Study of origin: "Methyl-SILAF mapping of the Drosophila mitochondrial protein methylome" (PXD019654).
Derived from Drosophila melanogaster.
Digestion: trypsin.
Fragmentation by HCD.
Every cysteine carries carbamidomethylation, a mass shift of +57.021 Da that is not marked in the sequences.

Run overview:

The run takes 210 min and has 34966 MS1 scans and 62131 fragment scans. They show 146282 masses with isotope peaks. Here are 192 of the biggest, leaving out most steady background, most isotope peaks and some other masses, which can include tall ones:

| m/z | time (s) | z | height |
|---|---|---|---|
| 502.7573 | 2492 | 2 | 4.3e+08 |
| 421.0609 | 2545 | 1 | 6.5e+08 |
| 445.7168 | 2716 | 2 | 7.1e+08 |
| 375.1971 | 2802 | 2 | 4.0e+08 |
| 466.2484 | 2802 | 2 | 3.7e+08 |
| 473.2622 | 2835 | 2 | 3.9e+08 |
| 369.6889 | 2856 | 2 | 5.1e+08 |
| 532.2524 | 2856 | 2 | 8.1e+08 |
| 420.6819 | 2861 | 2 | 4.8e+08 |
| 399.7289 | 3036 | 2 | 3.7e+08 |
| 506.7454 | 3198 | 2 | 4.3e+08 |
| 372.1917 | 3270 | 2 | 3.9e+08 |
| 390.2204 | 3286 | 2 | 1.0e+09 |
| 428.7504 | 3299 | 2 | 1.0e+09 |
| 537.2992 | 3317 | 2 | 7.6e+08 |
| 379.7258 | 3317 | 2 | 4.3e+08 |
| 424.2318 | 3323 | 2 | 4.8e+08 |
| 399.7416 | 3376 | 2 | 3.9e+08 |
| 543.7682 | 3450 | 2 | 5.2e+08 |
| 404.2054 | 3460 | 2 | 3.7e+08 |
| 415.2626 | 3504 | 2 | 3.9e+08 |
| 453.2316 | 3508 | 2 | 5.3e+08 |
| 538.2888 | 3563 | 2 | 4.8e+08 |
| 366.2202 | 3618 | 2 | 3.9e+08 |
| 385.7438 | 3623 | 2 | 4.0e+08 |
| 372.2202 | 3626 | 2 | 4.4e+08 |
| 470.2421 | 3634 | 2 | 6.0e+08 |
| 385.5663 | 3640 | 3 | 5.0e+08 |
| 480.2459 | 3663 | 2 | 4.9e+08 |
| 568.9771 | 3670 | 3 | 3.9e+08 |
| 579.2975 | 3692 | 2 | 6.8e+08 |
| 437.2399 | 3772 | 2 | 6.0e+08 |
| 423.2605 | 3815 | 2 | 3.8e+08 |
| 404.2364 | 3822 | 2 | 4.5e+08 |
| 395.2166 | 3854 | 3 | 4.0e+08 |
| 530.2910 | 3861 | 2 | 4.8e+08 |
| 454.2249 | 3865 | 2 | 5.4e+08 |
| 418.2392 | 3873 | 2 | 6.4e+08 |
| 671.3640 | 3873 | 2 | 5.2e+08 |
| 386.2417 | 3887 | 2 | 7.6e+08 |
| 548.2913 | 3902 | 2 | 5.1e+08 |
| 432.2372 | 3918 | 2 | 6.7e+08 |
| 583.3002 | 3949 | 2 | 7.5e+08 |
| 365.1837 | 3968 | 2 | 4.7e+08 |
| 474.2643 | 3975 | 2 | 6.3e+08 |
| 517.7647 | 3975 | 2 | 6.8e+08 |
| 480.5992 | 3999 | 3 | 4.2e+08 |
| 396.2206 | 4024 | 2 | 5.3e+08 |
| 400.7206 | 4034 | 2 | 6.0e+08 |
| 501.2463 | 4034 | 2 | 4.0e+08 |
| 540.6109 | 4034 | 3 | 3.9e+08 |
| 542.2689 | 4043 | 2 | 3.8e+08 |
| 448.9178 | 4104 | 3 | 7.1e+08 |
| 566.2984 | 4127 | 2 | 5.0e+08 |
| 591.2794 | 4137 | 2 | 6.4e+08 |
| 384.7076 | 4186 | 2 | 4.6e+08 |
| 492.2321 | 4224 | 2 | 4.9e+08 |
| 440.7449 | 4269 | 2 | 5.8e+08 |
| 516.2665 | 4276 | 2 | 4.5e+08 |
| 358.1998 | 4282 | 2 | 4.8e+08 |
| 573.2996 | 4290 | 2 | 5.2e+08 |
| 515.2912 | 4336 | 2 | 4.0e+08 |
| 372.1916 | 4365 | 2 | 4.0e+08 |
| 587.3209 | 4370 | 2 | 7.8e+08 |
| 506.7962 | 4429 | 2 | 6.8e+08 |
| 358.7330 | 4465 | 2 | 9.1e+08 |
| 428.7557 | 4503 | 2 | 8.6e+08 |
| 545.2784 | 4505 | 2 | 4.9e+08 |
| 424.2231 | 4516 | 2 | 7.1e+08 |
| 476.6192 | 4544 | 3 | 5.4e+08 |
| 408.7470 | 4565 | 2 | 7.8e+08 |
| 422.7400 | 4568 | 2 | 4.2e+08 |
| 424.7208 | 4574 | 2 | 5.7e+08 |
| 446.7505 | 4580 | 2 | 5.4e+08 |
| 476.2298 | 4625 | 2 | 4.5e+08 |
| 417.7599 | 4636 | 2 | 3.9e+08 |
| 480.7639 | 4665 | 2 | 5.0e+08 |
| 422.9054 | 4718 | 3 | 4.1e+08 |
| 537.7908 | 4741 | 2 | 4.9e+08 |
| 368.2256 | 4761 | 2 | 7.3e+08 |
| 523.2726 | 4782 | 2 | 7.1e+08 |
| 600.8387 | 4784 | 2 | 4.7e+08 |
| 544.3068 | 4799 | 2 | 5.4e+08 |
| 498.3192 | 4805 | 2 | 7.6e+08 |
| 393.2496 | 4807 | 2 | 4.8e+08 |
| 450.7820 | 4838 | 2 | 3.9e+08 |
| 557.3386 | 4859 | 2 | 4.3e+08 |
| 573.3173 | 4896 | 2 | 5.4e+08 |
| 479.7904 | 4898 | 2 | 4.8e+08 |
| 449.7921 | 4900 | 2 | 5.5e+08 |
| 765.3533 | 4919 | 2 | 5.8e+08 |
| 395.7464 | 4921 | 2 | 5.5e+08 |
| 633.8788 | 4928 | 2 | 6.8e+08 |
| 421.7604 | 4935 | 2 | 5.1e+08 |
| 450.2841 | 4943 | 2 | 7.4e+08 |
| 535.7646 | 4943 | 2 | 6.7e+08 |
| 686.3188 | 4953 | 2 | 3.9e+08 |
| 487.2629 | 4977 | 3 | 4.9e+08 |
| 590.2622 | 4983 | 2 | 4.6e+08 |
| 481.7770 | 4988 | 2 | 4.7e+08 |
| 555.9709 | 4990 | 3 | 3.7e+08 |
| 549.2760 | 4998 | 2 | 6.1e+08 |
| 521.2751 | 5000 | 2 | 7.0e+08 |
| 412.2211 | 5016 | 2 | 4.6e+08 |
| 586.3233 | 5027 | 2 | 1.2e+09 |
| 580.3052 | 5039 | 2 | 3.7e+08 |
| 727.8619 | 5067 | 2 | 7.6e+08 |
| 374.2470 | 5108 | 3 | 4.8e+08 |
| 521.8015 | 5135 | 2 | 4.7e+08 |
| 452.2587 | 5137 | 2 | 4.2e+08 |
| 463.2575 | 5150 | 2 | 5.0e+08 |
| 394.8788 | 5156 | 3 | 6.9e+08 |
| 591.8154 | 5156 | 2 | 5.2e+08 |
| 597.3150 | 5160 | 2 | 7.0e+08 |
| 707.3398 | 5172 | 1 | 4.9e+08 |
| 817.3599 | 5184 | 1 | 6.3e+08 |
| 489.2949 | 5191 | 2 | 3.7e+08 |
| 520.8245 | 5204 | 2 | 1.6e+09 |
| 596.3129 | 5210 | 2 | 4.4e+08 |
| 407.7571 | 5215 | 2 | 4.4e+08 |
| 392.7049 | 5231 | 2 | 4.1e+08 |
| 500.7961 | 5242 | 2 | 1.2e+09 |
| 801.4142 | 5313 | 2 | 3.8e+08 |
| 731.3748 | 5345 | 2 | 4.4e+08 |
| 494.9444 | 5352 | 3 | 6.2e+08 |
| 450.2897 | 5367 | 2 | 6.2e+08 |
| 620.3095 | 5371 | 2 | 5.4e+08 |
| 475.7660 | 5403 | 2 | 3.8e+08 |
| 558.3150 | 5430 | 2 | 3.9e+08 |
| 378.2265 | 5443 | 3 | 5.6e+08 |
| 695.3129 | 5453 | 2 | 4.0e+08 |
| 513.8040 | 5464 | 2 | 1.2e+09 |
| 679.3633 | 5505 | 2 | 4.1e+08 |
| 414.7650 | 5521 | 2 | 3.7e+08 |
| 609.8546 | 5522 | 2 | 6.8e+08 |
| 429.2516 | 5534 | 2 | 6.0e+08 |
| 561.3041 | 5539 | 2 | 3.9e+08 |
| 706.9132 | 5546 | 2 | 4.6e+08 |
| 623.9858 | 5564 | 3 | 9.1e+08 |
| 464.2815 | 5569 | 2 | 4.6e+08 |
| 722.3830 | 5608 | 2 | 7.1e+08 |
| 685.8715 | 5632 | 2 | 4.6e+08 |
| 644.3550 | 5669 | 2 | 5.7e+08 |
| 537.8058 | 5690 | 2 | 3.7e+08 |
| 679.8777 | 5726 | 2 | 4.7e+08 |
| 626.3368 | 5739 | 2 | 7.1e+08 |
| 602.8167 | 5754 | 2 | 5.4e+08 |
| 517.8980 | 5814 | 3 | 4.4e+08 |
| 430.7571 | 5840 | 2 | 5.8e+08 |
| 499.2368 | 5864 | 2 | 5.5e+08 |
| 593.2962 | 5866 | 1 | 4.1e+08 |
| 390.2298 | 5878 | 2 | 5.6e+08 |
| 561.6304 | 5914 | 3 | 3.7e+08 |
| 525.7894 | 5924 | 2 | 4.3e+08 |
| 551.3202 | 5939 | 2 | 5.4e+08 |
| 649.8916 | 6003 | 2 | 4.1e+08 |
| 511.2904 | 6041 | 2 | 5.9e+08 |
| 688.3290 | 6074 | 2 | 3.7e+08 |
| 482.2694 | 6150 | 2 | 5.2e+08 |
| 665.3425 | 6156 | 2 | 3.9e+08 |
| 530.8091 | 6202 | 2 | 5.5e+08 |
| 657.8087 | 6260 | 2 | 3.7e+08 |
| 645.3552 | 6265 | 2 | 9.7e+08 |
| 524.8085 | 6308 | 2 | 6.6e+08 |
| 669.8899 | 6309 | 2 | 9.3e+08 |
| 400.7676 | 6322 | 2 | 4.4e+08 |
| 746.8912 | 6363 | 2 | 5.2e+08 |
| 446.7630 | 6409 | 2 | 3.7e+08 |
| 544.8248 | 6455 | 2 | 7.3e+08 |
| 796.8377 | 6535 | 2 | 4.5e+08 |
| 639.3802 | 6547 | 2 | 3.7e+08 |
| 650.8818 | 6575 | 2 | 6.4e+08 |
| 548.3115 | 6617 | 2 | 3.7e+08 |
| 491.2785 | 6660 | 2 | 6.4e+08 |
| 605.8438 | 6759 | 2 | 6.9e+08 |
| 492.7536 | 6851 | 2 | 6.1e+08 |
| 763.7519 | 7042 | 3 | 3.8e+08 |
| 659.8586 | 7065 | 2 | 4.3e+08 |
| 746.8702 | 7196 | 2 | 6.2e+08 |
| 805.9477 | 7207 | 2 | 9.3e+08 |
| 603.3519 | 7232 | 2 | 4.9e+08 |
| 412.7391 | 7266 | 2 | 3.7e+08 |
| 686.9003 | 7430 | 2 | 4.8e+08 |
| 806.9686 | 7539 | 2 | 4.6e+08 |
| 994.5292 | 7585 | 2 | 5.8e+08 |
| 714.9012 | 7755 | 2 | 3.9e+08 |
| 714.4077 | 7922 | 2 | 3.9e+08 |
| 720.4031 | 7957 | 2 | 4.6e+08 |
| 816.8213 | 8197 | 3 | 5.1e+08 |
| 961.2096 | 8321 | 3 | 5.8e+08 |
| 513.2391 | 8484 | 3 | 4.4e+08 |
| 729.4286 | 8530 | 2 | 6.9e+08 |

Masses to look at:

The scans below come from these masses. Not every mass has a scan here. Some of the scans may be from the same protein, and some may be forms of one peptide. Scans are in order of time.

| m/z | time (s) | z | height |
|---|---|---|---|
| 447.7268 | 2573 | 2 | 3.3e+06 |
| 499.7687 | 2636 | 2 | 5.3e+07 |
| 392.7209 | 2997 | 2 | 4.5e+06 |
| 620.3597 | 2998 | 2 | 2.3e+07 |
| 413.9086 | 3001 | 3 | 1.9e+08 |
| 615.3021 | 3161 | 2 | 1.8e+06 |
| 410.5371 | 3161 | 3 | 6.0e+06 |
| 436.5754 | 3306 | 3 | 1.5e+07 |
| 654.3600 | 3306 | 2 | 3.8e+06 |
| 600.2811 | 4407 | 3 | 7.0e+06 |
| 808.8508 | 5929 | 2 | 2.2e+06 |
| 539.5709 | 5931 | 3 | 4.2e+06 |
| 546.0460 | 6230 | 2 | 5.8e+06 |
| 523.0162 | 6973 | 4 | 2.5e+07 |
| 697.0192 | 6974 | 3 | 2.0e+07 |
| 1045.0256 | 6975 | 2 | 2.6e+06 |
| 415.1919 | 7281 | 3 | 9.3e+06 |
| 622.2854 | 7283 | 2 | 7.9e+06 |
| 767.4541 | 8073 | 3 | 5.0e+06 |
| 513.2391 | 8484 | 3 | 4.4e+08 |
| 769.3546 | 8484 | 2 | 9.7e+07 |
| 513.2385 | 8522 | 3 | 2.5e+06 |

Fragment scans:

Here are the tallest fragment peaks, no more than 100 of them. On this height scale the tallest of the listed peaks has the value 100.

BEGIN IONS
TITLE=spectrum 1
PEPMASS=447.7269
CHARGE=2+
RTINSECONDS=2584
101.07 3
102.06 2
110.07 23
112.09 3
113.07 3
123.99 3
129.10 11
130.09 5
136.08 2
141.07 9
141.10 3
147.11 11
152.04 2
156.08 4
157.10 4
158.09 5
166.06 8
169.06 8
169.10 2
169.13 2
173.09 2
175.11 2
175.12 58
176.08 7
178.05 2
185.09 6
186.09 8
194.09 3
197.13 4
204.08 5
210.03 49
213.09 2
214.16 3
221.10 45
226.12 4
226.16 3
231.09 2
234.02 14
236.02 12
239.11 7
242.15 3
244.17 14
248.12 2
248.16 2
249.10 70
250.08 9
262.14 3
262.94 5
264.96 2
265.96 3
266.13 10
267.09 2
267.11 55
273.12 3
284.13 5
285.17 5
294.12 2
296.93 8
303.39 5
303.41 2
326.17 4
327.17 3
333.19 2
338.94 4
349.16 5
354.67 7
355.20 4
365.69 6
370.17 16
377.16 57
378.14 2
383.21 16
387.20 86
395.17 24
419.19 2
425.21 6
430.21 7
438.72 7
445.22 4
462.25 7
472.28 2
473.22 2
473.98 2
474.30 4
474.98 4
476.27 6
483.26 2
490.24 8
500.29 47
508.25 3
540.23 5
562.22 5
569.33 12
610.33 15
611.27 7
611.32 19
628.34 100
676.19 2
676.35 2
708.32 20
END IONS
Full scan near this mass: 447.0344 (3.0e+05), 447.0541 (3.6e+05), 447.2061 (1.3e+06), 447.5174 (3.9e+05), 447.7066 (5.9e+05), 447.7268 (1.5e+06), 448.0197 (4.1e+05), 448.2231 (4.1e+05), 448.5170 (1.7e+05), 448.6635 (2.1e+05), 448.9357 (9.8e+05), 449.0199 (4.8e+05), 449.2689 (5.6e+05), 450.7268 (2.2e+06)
Fragment matches:
175.12 y1
387.20 y3
500.29 y4
628.34 y5
383.21 y6^2
267.11 b2
395.17 b3
508.25 b4
158.09 y1-NH3
273.12 y2-NH3
370.17 y3-NH3
483.26 y4-NH3
610.33 y5-H2O
611.32 y5-NH3
249.10 b2-H2O
377.16 b3-H2O
378.14 b3-NH3
490.24 b4-H2O
102.06 a1
239.11 a2
438.72 parent-H2O^2
185.09 PD-CO internal
213.09 PD internal
214.16 QI-CO internal
242.15 QI internal
266.13 HQ internal
326.17 IPD internal
476.27 HQIP internal
101.07 imm Q
110.07 imm H
112.09 imm R-NH3
Sequence: EHQIPDR
P(correct): 99%
From: Glutamate dehydrogenase, mitochondrial (Gdh, P54385)

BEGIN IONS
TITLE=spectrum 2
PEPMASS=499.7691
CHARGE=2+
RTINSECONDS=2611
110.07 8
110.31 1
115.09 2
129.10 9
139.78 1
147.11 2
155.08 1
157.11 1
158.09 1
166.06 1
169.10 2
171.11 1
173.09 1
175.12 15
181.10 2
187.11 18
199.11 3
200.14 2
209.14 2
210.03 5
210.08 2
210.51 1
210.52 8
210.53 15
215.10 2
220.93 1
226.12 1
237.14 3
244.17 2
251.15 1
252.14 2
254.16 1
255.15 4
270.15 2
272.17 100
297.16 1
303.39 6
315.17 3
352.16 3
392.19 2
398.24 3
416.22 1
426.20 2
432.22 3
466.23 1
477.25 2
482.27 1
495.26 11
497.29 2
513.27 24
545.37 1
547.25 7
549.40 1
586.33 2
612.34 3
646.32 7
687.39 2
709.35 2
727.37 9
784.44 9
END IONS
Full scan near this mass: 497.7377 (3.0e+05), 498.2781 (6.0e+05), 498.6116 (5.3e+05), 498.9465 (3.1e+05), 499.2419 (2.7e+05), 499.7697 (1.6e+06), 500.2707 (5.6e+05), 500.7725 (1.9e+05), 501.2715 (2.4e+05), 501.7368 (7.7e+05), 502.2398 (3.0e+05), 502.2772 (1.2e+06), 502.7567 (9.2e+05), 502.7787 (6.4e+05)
Fragment matches:
175.12 y1
272.17 y2
586.33 y5
687.39 y6
784.44 y7
215.10 b2
612.34 b6
727.37 b7
157.11 y1-H2O
158.09 y1-NH3
254.16 y2-H2O
255.15 y2-NH3
497.29 y4-H2O
466.23 b5-H2O
709.35 b7-H2O
187.11 a2
155.08 TA-H2O internal
171.11 PT-CO internal
173.09 TA internal
181.10 PT-H2O internal
199.11 PT internal
200.14 AK internal
252.14 PTA-H2O internal
270.15 PTA internal
315.17 AKD internal
398.24 PTAK internal
416.22 TAKD internal
513.27 PTAKD internal
Sequence: DVPTAKDPR
P(correct): 99%
From: Glutamate dehydrogenase, mitochondrial (Gdh, P54385)

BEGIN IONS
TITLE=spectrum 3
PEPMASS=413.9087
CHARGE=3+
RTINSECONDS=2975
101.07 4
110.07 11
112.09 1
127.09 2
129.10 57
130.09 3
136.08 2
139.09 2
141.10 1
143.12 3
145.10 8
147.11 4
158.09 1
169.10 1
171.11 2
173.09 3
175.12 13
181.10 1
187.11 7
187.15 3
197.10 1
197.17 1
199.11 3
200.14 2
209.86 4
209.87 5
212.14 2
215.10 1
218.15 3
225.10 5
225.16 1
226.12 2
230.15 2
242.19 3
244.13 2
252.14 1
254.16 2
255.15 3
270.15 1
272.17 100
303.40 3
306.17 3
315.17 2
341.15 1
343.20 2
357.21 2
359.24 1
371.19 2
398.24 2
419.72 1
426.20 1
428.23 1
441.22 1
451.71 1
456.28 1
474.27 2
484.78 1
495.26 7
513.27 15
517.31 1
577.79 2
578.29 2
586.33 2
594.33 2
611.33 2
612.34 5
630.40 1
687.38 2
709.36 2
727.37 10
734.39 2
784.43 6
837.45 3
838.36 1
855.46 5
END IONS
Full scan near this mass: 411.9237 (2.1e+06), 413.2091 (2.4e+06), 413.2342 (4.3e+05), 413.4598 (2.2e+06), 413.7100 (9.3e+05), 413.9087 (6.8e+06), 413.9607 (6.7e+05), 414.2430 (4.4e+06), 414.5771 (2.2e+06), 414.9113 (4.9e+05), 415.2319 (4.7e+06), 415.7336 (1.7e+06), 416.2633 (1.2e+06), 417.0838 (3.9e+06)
Compared with scan 2, this peptide measures about 241.18 Da heavier. Shared peaks include scan 2's y1, y2, y5, y6 and y7. Shifted by that mass: that scan's b2 to 456.28 (b4 here).
Fragment matches:
175.12 y1
272.17 y2
586.33 y5
687.38 y6
784.43 y7
242.19 b2
357.21 b3
456.28 b4
484.78 b9^2
158.09 y1-NH3
254.16 y2-H2O
255.15 y2-NH3
225.16 b2-NH3
252.14 PTA-H2O internal
270.15 PTA internal
315.17 AKD internal
343.20 KDV internal
398.24 PTAK internal
513.27 PTAKD internal
112.09 imm R-NH3
Sequence: LKDVPTAKDPR
P(correct): 98%
From: Glutamate dehydrogenase, mitochondrial (Gdh, P54385)

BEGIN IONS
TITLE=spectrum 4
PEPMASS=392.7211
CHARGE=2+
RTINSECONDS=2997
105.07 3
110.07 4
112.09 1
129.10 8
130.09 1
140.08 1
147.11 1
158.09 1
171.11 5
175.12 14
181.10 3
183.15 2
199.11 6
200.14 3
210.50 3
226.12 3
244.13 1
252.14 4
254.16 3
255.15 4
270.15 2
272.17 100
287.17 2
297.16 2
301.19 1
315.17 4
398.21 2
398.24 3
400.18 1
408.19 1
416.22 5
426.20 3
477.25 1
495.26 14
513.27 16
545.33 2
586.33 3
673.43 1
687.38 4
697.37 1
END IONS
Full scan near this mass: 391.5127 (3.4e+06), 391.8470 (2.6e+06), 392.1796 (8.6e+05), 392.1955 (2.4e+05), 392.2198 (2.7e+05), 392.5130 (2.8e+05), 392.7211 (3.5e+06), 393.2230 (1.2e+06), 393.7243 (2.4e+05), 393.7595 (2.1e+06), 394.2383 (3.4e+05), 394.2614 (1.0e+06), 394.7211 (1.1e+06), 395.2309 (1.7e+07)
Against scan 2, this peptide measures about 214.10 Da lighter. Recurring here: scan 2's y1, y2, y5 and y6. Moved by the same mass: scan 2's b6 to 398.24 (b4 here), b7 to 513.27 (b5 here).
Fragment matches:
175.12 y1
272.17 y2
586.33 y5
687.38 y6
199.11 b2
270.15 b3
398.24 b4
513.27 b5
158.09 y1-NH3
254.16 y2-H2O
255.15 y2-NH3
181.10 b2-H2O
252.14 b3-H2O
495.26 b5-H2O
171.11 a2
200.14 AK internal
244.13 KD internal
301.19 TAK internal
315.17 AKD internal
416.22 TAKD internal
112.09 imm R-NH3
Sequence: PTAKDPR
P(correct): 99%
From: Glutamate dehydrogenase, mitochondrial (Gdh, P54385)

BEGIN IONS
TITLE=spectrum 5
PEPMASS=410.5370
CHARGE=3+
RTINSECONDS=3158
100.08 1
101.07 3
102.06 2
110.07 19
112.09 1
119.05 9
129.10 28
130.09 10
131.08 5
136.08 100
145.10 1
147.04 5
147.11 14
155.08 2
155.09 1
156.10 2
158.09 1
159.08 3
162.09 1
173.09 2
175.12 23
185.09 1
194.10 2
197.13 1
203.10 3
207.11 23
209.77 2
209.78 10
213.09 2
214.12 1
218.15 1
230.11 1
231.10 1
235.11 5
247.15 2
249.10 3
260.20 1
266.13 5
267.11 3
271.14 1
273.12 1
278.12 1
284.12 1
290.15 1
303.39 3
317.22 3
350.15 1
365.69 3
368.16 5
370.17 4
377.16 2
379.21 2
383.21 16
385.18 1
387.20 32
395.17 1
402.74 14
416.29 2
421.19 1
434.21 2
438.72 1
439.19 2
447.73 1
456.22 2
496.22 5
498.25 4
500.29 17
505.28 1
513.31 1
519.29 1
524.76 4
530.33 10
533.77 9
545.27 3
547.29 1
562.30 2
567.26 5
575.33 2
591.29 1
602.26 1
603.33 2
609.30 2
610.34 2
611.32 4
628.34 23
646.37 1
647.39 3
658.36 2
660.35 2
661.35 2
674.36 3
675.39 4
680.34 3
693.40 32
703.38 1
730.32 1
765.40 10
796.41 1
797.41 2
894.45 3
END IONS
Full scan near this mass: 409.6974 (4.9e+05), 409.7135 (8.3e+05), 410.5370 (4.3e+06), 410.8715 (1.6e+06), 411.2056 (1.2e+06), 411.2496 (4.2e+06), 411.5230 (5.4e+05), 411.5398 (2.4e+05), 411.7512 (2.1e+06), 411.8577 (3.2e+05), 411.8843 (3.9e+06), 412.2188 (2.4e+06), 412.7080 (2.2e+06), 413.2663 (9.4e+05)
Against scan 1, the neutral mass is about 335.15 Da heavier. Recurring here: scan 1's y1, y3, y4, y5 and y6^2. Shifted by that mass: that scan's b2 to 602.26 (b5 here), b3 to 730.32 (b6 here).
Fragment matches:
175.12 y1
290.15 y2
387.20 y3
194.10 y3^2
500.29 y4
628.34 y5
765.40 y6
383.21 y6^2
894.45 y7
447.73 y7^2
498.25 y8^2
533.77 y9^2
235.11 b2
602.26 b5
730.32 b6
158.09 y1-NH3
273.12 y2-NH3
370.17 y3-NH3
610.34 y5-H2O
611.32 y5-NH3
438.72 y7-H2O^2
524.76 y9-H2O^2
207.11 a2
145.10 AT-CO internal
155.08 AT-H2O internal
173.09 AT internal
185.09 PD-CO internal
203.10 TE-CO internal
213.09 PD internal
231.10 TE internal
249.10 EH-H2O internal
266.13 HQ internal
267.11 EH internal
350.15 TEH-H2O internal
368.16 TEH internal
377.16 EHQ-H2O internal
379.21 HQI internal
395.17 EHQ internal
439.19 ATEH internal
496.22 TEHQ internal
101.07 imm Q
102.06 imm E
110.07 imm H
112.09 imm R-NH3
136.08 imm Y
Sequence: YATEHQIPDR
P(correct): 99%
From: Glutamate dehydrogenase, mitochondrial (Gdh, P54385)

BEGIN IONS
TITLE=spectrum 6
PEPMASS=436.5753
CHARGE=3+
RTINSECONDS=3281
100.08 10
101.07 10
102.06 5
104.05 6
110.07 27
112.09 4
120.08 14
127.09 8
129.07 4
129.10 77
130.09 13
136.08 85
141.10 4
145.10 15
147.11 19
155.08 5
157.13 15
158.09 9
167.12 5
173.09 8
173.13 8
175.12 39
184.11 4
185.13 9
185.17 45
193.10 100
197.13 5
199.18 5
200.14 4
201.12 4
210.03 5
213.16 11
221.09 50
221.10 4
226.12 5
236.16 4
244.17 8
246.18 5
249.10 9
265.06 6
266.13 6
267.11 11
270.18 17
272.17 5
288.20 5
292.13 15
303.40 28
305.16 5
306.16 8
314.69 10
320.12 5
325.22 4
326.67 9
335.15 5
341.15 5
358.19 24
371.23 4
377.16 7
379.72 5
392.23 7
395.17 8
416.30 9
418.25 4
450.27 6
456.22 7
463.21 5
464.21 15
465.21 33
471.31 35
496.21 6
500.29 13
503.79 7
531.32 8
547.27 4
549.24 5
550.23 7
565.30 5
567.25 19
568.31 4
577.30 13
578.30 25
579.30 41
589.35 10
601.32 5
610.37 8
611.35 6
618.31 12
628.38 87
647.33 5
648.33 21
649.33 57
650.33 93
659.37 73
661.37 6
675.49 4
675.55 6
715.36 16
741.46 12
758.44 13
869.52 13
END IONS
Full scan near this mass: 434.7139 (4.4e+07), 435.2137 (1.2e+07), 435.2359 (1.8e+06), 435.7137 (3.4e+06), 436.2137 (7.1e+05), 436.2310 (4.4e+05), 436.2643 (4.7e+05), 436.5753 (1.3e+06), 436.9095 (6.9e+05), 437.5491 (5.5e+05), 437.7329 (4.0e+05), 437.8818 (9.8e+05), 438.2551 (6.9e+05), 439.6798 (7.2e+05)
Fragment matches:
147.11 y1
416.30 y3
531.32 y4
628.38 y5
314.69 y5^2
741.46 y6
371.23 y6^2
869.52 y7
503.79 y8^2
568.31 y9^2
173.09 b2
567.25 b5
129.10 y1-H2O
130.09 y1-NH3
200.14 y3-NH3^2
610.37 y5-H2O
611.35 y5-NH3
155.08 b2-H2O
549.24 b5-H2O
550.23 b5-NH3
145.10 a2
101.07 imm Q
102.06 imm E
110.07 imm H
112.09 imm R-NH3
Sequence: ATEHQIPDRLK
P(correct): 99%
From: Glutamate dehydrogenase, mitochondrial (Gdh, P54385)

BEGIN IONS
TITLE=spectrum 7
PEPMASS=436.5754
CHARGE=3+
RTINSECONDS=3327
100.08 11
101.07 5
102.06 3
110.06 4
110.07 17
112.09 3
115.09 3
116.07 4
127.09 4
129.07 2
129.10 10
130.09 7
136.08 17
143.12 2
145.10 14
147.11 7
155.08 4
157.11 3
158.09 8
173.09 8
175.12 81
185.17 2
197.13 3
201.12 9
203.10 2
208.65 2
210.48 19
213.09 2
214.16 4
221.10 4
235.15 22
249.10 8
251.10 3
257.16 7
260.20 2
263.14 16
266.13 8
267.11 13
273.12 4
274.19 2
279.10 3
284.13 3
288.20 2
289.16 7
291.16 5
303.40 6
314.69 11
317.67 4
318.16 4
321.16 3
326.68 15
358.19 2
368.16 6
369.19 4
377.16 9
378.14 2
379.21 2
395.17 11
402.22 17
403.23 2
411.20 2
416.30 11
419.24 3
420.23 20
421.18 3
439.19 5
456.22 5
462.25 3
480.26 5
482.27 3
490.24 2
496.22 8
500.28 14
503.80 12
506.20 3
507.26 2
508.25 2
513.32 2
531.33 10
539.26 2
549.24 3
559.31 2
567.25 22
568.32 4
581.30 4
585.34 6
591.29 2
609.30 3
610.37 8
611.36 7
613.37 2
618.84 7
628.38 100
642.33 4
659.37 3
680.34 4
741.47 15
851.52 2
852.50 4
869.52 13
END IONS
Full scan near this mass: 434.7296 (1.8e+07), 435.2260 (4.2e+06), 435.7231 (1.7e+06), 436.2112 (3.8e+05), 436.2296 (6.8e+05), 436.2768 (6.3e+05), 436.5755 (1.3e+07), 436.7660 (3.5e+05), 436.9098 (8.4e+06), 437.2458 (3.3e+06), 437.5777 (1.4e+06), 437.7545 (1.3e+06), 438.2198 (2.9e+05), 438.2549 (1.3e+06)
Same precursor as scan 6. Shared peaks include scan 6's y3, y4, y5, y5^2, y6, y7, y8^2 and y9^2.
Fragment matches:
147.11 y1
260.20 y2
416.30 y3
208.65 y3^2
531.33 y4
628.38 y5
314.69 y5^2
741.47 y6
869.52 y7
503.80 y8^2
568.32 y9^2
618.84 y10^2
173.09 b2
439.19 b4
567.25 b5
284.13 b5^2
680.34 b6
581.30 b10^2
129.10 y1-H2O
130.09 y1-NH3
513.32 y4-H2O
257.16 y4-H2O^2
610.37 y5-H2O
611.36 y5-NH3
851.52 y7-H2O
852.50 y7-NH3
559.31 y9-H2O^2
155.08 b2-H2O
421.18 b4-H2O
549.24 b5-H2O
145.10 a2
411.20 a4
539.26 a5
213.09 PD internal
249.10 EH-H2O internal
266.13 HQ internal
267.11 EH internal
368.16 TEH internal
369.19 PDR internal
377.16 EHQ-H2O internal
379.21 HQI internal
395.17 EHQ internal
482.27 IPDR internal
496.22 TEHQ internal
508.25 EHQI internal
101.07 imm Q
102.06 imm E
110.07 imm H
112.09 imm R-NH3
Sequence: ATEHQIPDRLK
P(correct): 99%
From: Glutamate dehydrogenase, mitochondrial (Gdh, P54385)

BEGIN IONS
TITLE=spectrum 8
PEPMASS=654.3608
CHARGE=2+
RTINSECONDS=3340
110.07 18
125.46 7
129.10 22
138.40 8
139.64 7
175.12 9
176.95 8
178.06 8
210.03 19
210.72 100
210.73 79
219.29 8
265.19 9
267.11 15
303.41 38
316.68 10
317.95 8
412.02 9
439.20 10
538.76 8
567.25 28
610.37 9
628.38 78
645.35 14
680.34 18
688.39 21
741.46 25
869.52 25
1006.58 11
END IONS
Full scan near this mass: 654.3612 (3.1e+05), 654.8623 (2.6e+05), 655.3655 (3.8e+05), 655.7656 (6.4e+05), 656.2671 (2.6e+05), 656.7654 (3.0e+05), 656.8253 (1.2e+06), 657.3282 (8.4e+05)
Same neutral mass as scan 7, at another charge and at about the same time. The peaks in common include that scan's b4, b5, b6, y5, y6 and y7.
Fragment matches:
628.38 y5
741.46 y6
869.52 y7
1006.58 y8
439.20 b4
567.25 b5
680.34 b6
129.10 y1-H2O
610.37 y5-H2O
645.35 parent-H2O^2
110.07 imm H
Sequence: ATEHQIPDRLK
P(correct): 90%
From: Glutamate dehydrogenase, mitochondrial (Gdh, P54385)

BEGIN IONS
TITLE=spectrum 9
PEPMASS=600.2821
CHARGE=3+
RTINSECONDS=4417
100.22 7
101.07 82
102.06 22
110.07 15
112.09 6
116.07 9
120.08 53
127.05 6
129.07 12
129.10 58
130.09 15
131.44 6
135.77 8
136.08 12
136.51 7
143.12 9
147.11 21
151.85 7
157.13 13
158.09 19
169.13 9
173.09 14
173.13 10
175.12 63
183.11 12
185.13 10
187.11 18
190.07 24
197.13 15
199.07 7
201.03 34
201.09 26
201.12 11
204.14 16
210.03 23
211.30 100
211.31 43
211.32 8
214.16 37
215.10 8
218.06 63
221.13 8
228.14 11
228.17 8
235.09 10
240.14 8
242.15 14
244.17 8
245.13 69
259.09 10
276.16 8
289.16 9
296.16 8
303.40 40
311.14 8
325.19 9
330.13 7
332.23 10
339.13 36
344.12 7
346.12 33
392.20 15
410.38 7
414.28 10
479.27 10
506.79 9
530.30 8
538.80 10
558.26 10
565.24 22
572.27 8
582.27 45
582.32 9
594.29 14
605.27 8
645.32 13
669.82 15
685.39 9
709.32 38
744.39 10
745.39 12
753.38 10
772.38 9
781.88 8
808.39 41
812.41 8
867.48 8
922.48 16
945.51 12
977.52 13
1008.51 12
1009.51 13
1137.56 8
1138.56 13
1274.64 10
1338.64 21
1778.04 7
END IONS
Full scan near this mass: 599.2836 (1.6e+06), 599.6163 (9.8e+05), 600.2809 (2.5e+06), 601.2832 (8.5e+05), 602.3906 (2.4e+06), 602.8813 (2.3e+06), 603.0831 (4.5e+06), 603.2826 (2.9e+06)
Fragment matches:
147.11 y1
204.14 y2
332.23 y3
479.27 y4
240.14 y4^2
594.29 y5
709.32 y6
808.39 y7
1008.51 y9
1137.56 y10
218.06 b2
346.12 b3
129.10 y1-H2O
130.09 y1-NH3
187.11 y2-NH3
530.30 y5-CH4SO
645.32 y6-CH4SO
190.07 a2
101.07 imm Q
102.06 imm E
1009.51 y9 isotope
1138.56 y10 isotope
Sequence: GCQIAEESLVDDM(+15.99)KGK picked at isotope +3
P(correct): 99%
From: Glutamate dehydrogenase, mitochondrial (Gdh, P54385)

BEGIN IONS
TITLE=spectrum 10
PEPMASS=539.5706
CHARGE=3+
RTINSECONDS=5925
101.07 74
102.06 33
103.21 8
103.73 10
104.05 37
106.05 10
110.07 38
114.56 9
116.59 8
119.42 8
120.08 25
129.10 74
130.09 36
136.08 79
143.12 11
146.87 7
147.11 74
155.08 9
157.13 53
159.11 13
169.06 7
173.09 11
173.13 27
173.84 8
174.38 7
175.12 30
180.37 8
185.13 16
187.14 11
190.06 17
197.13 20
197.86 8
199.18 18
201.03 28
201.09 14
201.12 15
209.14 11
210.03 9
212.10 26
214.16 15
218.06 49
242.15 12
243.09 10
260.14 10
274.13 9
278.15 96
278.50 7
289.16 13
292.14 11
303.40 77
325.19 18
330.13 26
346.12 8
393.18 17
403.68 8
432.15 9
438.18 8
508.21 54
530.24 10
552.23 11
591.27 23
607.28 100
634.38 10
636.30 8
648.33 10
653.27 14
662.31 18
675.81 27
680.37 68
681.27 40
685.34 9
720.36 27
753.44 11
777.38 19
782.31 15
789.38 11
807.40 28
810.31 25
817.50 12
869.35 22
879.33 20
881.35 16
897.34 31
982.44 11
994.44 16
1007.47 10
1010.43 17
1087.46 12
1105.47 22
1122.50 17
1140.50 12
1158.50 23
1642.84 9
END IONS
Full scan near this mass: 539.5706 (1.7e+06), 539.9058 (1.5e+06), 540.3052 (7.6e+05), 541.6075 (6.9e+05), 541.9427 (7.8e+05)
Fragment matches:
147.11 y1
278.15 y2
393.18 y3
508.21 y4
607.28 y5
720.36 y6
807.40 y7
1087.46 y9
1158.50 y10
636.30 y11^2
218.06 b2
346.12 b3
530.24 b5
681.27 b6
810.31 b7
897.34 b8
1010.43 b9
129.10 y1-H2O
130.09 y1-NH3
260.14 y2-H2O
789.38 y7-H2O
1140.50 y10-H2O
879.33 b8-H2O
190.06 a2
653.27 a6
782.31 a7
869.35 a8
982.44 a9
330.13 VDD internal
101.07 imm Q
102.06 imm E
104.05 imm M
Sequence: GCQIAEESLVDDMK plus a sodium ion in place of a proton (+21.982 Da), site not determined
P(correct): 90%
From: Glutamate dehydrogenase, mitochondrial (Gdh, P54385)

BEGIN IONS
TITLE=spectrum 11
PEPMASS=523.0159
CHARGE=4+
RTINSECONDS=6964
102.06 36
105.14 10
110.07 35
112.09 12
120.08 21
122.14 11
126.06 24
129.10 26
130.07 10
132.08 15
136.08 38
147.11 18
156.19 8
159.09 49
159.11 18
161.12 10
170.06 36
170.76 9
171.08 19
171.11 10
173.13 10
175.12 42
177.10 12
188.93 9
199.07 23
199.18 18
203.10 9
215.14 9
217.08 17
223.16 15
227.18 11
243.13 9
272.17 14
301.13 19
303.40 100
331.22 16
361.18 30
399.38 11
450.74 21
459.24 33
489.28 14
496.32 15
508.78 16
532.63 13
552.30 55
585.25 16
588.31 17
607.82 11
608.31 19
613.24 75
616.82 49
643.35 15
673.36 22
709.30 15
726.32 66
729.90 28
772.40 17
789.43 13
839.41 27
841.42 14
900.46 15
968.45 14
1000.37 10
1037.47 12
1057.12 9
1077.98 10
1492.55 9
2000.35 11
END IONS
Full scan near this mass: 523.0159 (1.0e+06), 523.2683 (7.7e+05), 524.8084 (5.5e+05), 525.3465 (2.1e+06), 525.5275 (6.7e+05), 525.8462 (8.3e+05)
Fragment matches:
175.12 y1
331.22 y2
789.43 y6
459.24 y7^2
508.78 y8^2
552.30 y9^2
616.82 y10^2
673.36 y11^2
729.90 y12^2
532.63 y13^3
217.08 b2
643.35 y5-NH3
772.40 y6-NH3
900.46 y7-NH3
450.74 y7-NH3^2
607.82 y10-H2O^2
199.07 b2-H2O
613.24 b5-H2O
726.32 b6-H2O
839.41 b7-H2O
968.45 b8-H2O
102.06 a1
199.18 LL-CO internal
215.14 LE-CO internal
227.18 LL internal
243.13 LE internal
301.13 YH internal
110.07 imm H
112.09 imm R-NH3
136.08 imm Y
Sequence: ESNYHLLESVQESLERR
P(correct): 99%
From: a variant or close relative of Glutamate dehydrogenase, mitochondrial (Gdh, P54385)

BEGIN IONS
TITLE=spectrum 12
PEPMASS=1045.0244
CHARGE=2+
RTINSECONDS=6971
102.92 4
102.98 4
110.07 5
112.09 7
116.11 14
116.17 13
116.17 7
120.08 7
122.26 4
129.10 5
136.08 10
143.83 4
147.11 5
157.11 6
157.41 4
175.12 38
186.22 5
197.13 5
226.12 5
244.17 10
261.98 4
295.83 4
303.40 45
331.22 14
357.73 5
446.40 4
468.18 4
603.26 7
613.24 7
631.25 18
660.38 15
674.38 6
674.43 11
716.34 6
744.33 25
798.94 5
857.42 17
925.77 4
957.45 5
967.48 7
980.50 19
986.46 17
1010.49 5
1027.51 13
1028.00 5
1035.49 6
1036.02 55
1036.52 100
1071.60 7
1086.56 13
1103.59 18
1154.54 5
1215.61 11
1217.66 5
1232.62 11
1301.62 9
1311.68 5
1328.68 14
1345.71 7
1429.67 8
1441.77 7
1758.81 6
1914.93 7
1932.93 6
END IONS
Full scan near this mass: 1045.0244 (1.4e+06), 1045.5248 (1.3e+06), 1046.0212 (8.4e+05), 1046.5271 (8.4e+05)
Fragment matches:
175.12 y1
331.22 y2
660.38 y5
1103.59 y9
1232.62 y10
1345.71 y11
980.50 y16^2
631.25 b5
744.33 b6
857.42 b7
986.46 b8
1429.67 b12
1758.81 b15
1914.93 b16
157.11 y1-H2O
1086.56 y9-NH3
1215.61 y10-NH3
1328.68 y11-NH3
1441.77 y12-NH3
613.24 b5-H2O
1154.54 b10-H2O
603.26 a5
716.34 a6
1036.02 parent-H2O^2
1036.52 parent-NH3^2
110.07 imm H
112.09 imm R-NH3
136.08 imm Y
Sequence: ESNYHLLESVQESLERR
P(correct): 99%
From: a variant or close relative of Glutamate dehydrogenase, mitochondrial (Gdh, P54385)

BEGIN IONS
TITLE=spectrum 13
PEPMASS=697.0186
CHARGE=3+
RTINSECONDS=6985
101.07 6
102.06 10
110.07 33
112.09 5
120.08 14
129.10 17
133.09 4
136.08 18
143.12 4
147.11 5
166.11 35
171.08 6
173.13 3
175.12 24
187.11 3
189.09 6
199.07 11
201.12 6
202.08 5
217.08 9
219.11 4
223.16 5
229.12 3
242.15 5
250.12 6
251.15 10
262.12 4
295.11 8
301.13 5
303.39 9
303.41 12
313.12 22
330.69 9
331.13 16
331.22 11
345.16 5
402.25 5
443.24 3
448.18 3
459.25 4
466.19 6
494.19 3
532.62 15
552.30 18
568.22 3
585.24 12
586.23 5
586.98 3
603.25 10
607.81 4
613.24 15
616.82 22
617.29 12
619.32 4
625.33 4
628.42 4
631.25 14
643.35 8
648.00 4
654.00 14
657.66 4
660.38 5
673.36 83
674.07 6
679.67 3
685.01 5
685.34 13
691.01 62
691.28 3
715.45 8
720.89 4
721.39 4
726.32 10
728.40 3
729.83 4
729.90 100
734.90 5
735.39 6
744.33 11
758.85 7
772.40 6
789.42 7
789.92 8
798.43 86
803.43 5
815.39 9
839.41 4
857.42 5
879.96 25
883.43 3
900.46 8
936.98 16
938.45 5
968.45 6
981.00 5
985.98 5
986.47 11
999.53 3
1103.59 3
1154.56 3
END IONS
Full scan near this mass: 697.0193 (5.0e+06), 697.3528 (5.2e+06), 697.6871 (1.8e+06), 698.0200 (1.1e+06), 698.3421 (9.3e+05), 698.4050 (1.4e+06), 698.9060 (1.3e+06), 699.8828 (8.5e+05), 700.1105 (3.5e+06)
The same neutral mass as scan 12, in a different charge state and at about the same time. The peaks in common include that scan's b5, b6, b7, y1, y2, y5 and y9.
Fragment matches:
175.12 y1
331.22 y2
166.11 y2^2
660.38 y5
330.69 y5^2
789.42 y6
459.25 y7^2
1103.59 y9
552.30 y9^2
616.82 y10^2
673.36 y11^2
729.90 y12^2
798.43 y13^2
879.96 y14^2
586.98 y14^3
936.98 y15^2
654.00 y16^3
217.08 b2
331.13 b3
494.19 b4
631.25 b5
744.33 b6
857.42 b7
758.85 b13^2
815.39 b14^2
443.24 y3-NH3
643.35 y5-NH3
772.40 y6-NH3
900.46 y7-NH3
999.53 y8-NH3
607.81 y10-H2O^2
720.89 y12-H2O^2
721.39 y12-NH3^2
789.92 y13-NH3^2
199.07 b2-H2O
313.12 b3-H2O
613.24 b5-H2O
726.32 b6-H2O
839.41 b7-H2O
968.45 b8-H2O
1154.56 b10-H2O
102.06 a1
189.09 a2
466.19 a4
603.25 a5
691.01 parent-H2O^3
173.13 SL-CO internal
187.11 SV internal
201.12 SL internal
202.08 SN internal
223.16 HL-CO internal
251.15 HL internal
301.13 YH internal
101.07 imm Q
110.07 imm H
112.09 imm R-NH3
136.08 imm Y
Sequence: ESNYHLLESVQESLERR
P(correct): 99%
From: a variant or close relative of Glutamate dehydrogenase, mitochondrial (Gdh, P54385)

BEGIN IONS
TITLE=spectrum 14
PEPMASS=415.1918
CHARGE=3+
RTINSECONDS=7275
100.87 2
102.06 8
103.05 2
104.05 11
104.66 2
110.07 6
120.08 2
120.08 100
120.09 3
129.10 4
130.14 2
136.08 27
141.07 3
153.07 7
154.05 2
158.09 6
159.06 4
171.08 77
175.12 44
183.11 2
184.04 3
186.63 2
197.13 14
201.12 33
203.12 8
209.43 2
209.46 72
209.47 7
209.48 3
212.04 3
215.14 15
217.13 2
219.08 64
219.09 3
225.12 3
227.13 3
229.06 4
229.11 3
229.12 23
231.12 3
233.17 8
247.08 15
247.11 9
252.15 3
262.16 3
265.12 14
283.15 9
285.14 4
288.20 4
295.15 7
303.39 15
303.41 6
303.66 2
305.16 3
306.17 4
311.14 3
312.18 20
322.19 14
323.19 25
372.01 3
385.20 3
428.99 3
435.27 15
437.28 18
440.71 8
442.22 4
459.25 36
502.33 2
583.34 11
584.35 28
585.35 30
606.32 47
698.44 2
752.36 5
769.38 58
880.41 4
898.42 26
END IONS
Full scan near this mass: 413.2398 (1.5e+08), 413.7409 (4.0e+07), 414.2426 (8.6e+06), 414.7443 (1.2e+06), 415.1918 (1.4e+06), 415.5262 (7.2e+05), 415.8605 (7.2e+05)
Fragment matches:
175.12 y1
312.18 y2
459.25 y3
606.32 y4
303.66 y4^2
769.38 y5
385.20 y5^2
898.42 y6
247.08 b2
158.09 y1-NH3
295.15 y2-NH3
442.22 y3-NH3
752.36 y5-NH3
880.41 y6-H2O
440.71 y6-H2O^2
229.06 b2-H2O
219.08 a2
201.12 VE-CO internal
203.12 MV-CO internal
229.12 VE internal
231.12 MV internal
283.15 YF-CO internal
285.14 FH internal
311.14 YF internal
102.06 imm E
104.05 imm M
110.07 imm H
120.08 imm F
136.08 imm Y
Sequence: DMVEYFFHR
P(correct): 99%
From: Glutamate dehydrogenase, mitochondrial (Gdh, P54385)

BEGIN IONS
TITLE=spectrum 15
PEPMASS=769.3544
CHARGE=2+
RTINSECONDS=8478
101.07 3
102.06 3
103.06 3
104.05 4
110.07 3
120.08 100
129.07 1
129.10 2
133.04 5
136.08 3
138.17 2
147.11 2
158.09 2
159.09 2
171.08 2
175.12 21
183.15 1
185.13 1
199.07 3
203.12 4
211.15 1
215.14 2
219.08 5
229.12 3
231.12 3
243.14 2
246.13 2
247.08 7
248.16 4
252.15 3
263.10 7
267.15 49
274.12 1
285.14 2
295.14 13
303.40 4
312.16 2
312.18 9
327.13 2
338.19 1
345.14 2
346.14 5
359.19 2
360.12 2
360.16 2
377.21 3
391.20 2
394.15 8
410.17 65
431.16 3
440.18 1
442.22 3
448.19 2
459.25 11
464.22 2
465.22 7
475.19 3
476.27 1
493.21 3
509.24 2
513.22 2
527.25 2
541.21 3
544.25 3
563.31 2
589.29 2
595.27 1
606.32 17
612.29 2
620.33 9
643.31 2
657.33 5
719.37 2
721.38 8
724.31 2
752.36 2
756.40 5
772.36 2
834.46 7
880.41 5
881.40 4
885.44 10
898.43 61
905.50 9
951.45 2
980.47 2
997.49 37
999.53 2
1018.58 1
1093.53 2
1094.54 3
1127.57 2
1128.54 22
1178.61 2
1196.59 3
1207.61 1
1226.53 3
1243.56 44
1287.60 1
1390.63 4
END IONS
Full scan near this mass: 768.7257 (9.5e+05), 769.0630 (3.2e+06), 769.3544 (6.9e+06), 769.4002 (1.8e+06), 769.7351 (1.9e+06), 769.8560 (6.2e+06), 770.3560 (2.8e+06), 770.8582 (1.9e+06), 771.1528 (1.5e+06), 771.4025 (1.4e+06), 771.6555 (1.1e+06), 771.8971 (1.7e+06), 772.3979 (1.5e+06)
Relative to scan 14, this peptide measures about 294.14 Da heavier. Shared peaks include that scan's y1, y2, y3, y4 and y6. Shifted by that mass: scan 14's b2 to 541.21 (b4 here).
Fragment matches:
175.12 y1
312.18 y2
459.25 y3
606.32 y4
898.43 y6
997.49 y7
1128.54 y8
1243.56 y9
1390.63 y10
295.14 b2
410.17 b3
541.21 b4
1226.53 b9
158.09 y1-NH3
442.22 y3-NH3
589.29 y4-NH3
752.36 y5-NH3
880.41 y6-H2O
881.40 y6-NH3
980.47 y7-NH3
267.15 a2
513.22 a4
203.12 MV-CO internal
219.08 DM-CO internal
229.12 VE internal
231.12 MV internal
247.08 DM internal
263.10 FD internal
285.14 FH internal
346.14 DMV internal
360.16 MVE internal
394.15 FDM internal
440.18 EYF internal
475.19 DMVE internal
493.21 FDMV internal
595.27 YFFH internal
102.06 imm E
104.05 imm M
110.07 imm H
120.08 imm F
136.08 imm Y
Sequence: FFDMVEYFFHR
P(correct): 99%
From: Glutamate dehydrogenase, mitochondrial (Gdh, P54385)
Probably mixed in: LPM(+15.99)DALVEIECIALTGSVETK, 3+, precursor 769.06. Ions: y1 147.11, b2 211.15, y2 248.16, y3 377.21, y4 476.27, b5 544.25, y5 563.31, y6 620.33, b6 657.33, y7 721.38, b7 756.40, y8 834.46, b8 885.44, y9 905.50, y10 1018.58, b10 1127.57, y11 1178.61, b11 1287.60

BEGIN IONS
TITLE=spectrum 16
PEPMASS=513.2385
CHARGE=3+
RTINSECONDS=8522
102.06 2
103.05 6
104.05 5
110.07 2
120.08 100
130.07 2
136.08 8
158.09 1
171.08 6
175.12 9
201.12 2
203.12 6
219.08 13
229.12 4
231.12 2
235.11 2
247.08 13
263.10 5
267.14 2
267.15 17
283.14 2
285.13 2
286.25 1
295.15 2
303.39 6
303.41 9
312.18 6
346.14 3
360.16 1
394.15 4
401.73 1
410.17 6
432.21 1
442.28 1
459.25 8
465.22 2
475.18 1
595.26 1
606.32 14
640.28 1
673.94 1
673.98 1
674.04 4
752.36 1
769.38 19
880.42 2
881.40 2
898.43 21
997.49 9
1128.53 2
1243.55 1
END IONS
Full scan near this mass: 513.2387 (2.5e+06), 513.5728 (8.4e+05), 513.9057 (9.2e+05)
The same neutral mass as scan 15, at another charge. Shared peaks include that scan's b3, y1, y2, y3, y4, y6, y7 and y8.
Fragment matches:
175.12 y1
312.18 y2
459.25 y3
606.32 y4
769.38 y5
898.43 y6
997.49 y7
1128.53 y8
295.15 b2
410.17 b3
640.28 b5
158.09 y1-NH3
752.36 y5-NH3
880.42 y6-H2O
881.40 y6-NH3
267.15 a2
201.12 VE-CO internal
203.12 MV-CO internal
219.08 DM-CO internal
229.12 VE internal
231.12 MV internal
235.11 FD-CO internal
247.08 DM internal
263.10 FD internal
285.13 FH internal
346.14 DMV internal
360.16 MVE internal
394.15 FDM internal
432.21 FFH internal
475.18 DMVE internal
102.06 imm E
104.05 imm M
110.07 imm H
120.08 imm F
136.08 imm Y
Sequence: FFDMVEYFFHR
P(correct): 99%
From: Glutamate dehydrogenase, mitochondrial (Gdh, P54385)

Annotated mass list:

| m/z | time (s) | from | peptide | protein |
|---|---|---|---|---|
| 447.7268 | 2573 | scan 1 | EHQIPDR | Gdh |
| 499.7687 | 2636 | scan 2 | DVPTAKDPR | Gdh |
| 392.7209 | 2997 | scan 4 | PTAKDPR | Gdh |
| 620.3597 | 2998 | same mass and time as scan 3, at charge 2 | LKDVPTAKDPR | Gdh |
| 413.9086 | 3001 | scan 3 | LKDVPTAKDPR | Gdh |
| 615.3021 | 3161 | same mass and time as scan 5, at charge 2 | YATEHQIPDR | Gdh |
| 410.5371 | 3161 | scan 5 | YATEHQIPDR | Gdh |
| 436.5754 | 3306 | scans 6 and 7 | ATEHQIPDRLK | Gdh |
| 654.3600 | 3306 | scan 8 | ATEHQIPDRLK | Gdh |
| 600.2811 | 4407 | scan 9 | GCQIAEESLVDDM(+15.99)KGK picked at isotope +3 | Gdh |
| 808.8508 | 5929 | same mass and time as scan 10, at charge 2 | GCQIAEESLVDDMK + a sodium ion in place of a proton (+21.982 Da) (site open) | Gdh |
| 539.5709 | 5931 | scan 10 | GCQIAEESLVDDMK, carrying a sodium ion in place of a proton (+21.982 Da) at an undetermined site | Gdh |
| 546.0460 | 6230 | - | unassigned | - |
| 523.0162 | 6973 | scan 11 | ESNYHLLESVQESLERR | a variant or close relative of Gdh |
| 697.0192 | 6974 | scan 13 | ESNYHLLESVQESLERR | a variant or close relative of Gdh |
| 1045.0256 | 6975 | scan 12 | ESNYHLLESVQESLERR | a variant or close relative of Gdh |
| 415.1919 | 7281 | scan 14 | DMVEYFFHR | Gdh |
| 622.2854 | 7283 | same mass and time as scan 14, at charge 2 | DMVEYFFHR | Gdh |
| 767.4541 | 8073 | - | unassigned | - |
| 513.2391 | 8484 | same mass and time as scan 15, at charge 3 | FFDMVEYFFHR | Gdh |
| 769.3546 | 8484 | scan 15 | FFDMVEYFFHR | Gdh |
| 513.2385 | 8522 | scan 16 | FFDMVEYFFHR | Gdh |

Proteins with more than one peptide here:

- Scans 1, 2, 3, 4, 5, 6, 7, 8, 9, 10, 11, 12, 13, 14, 15 and 16: 11 peptides of Glutamate dehydrogenase, mitochondrial (Gdh, P54385) or of its close relatives.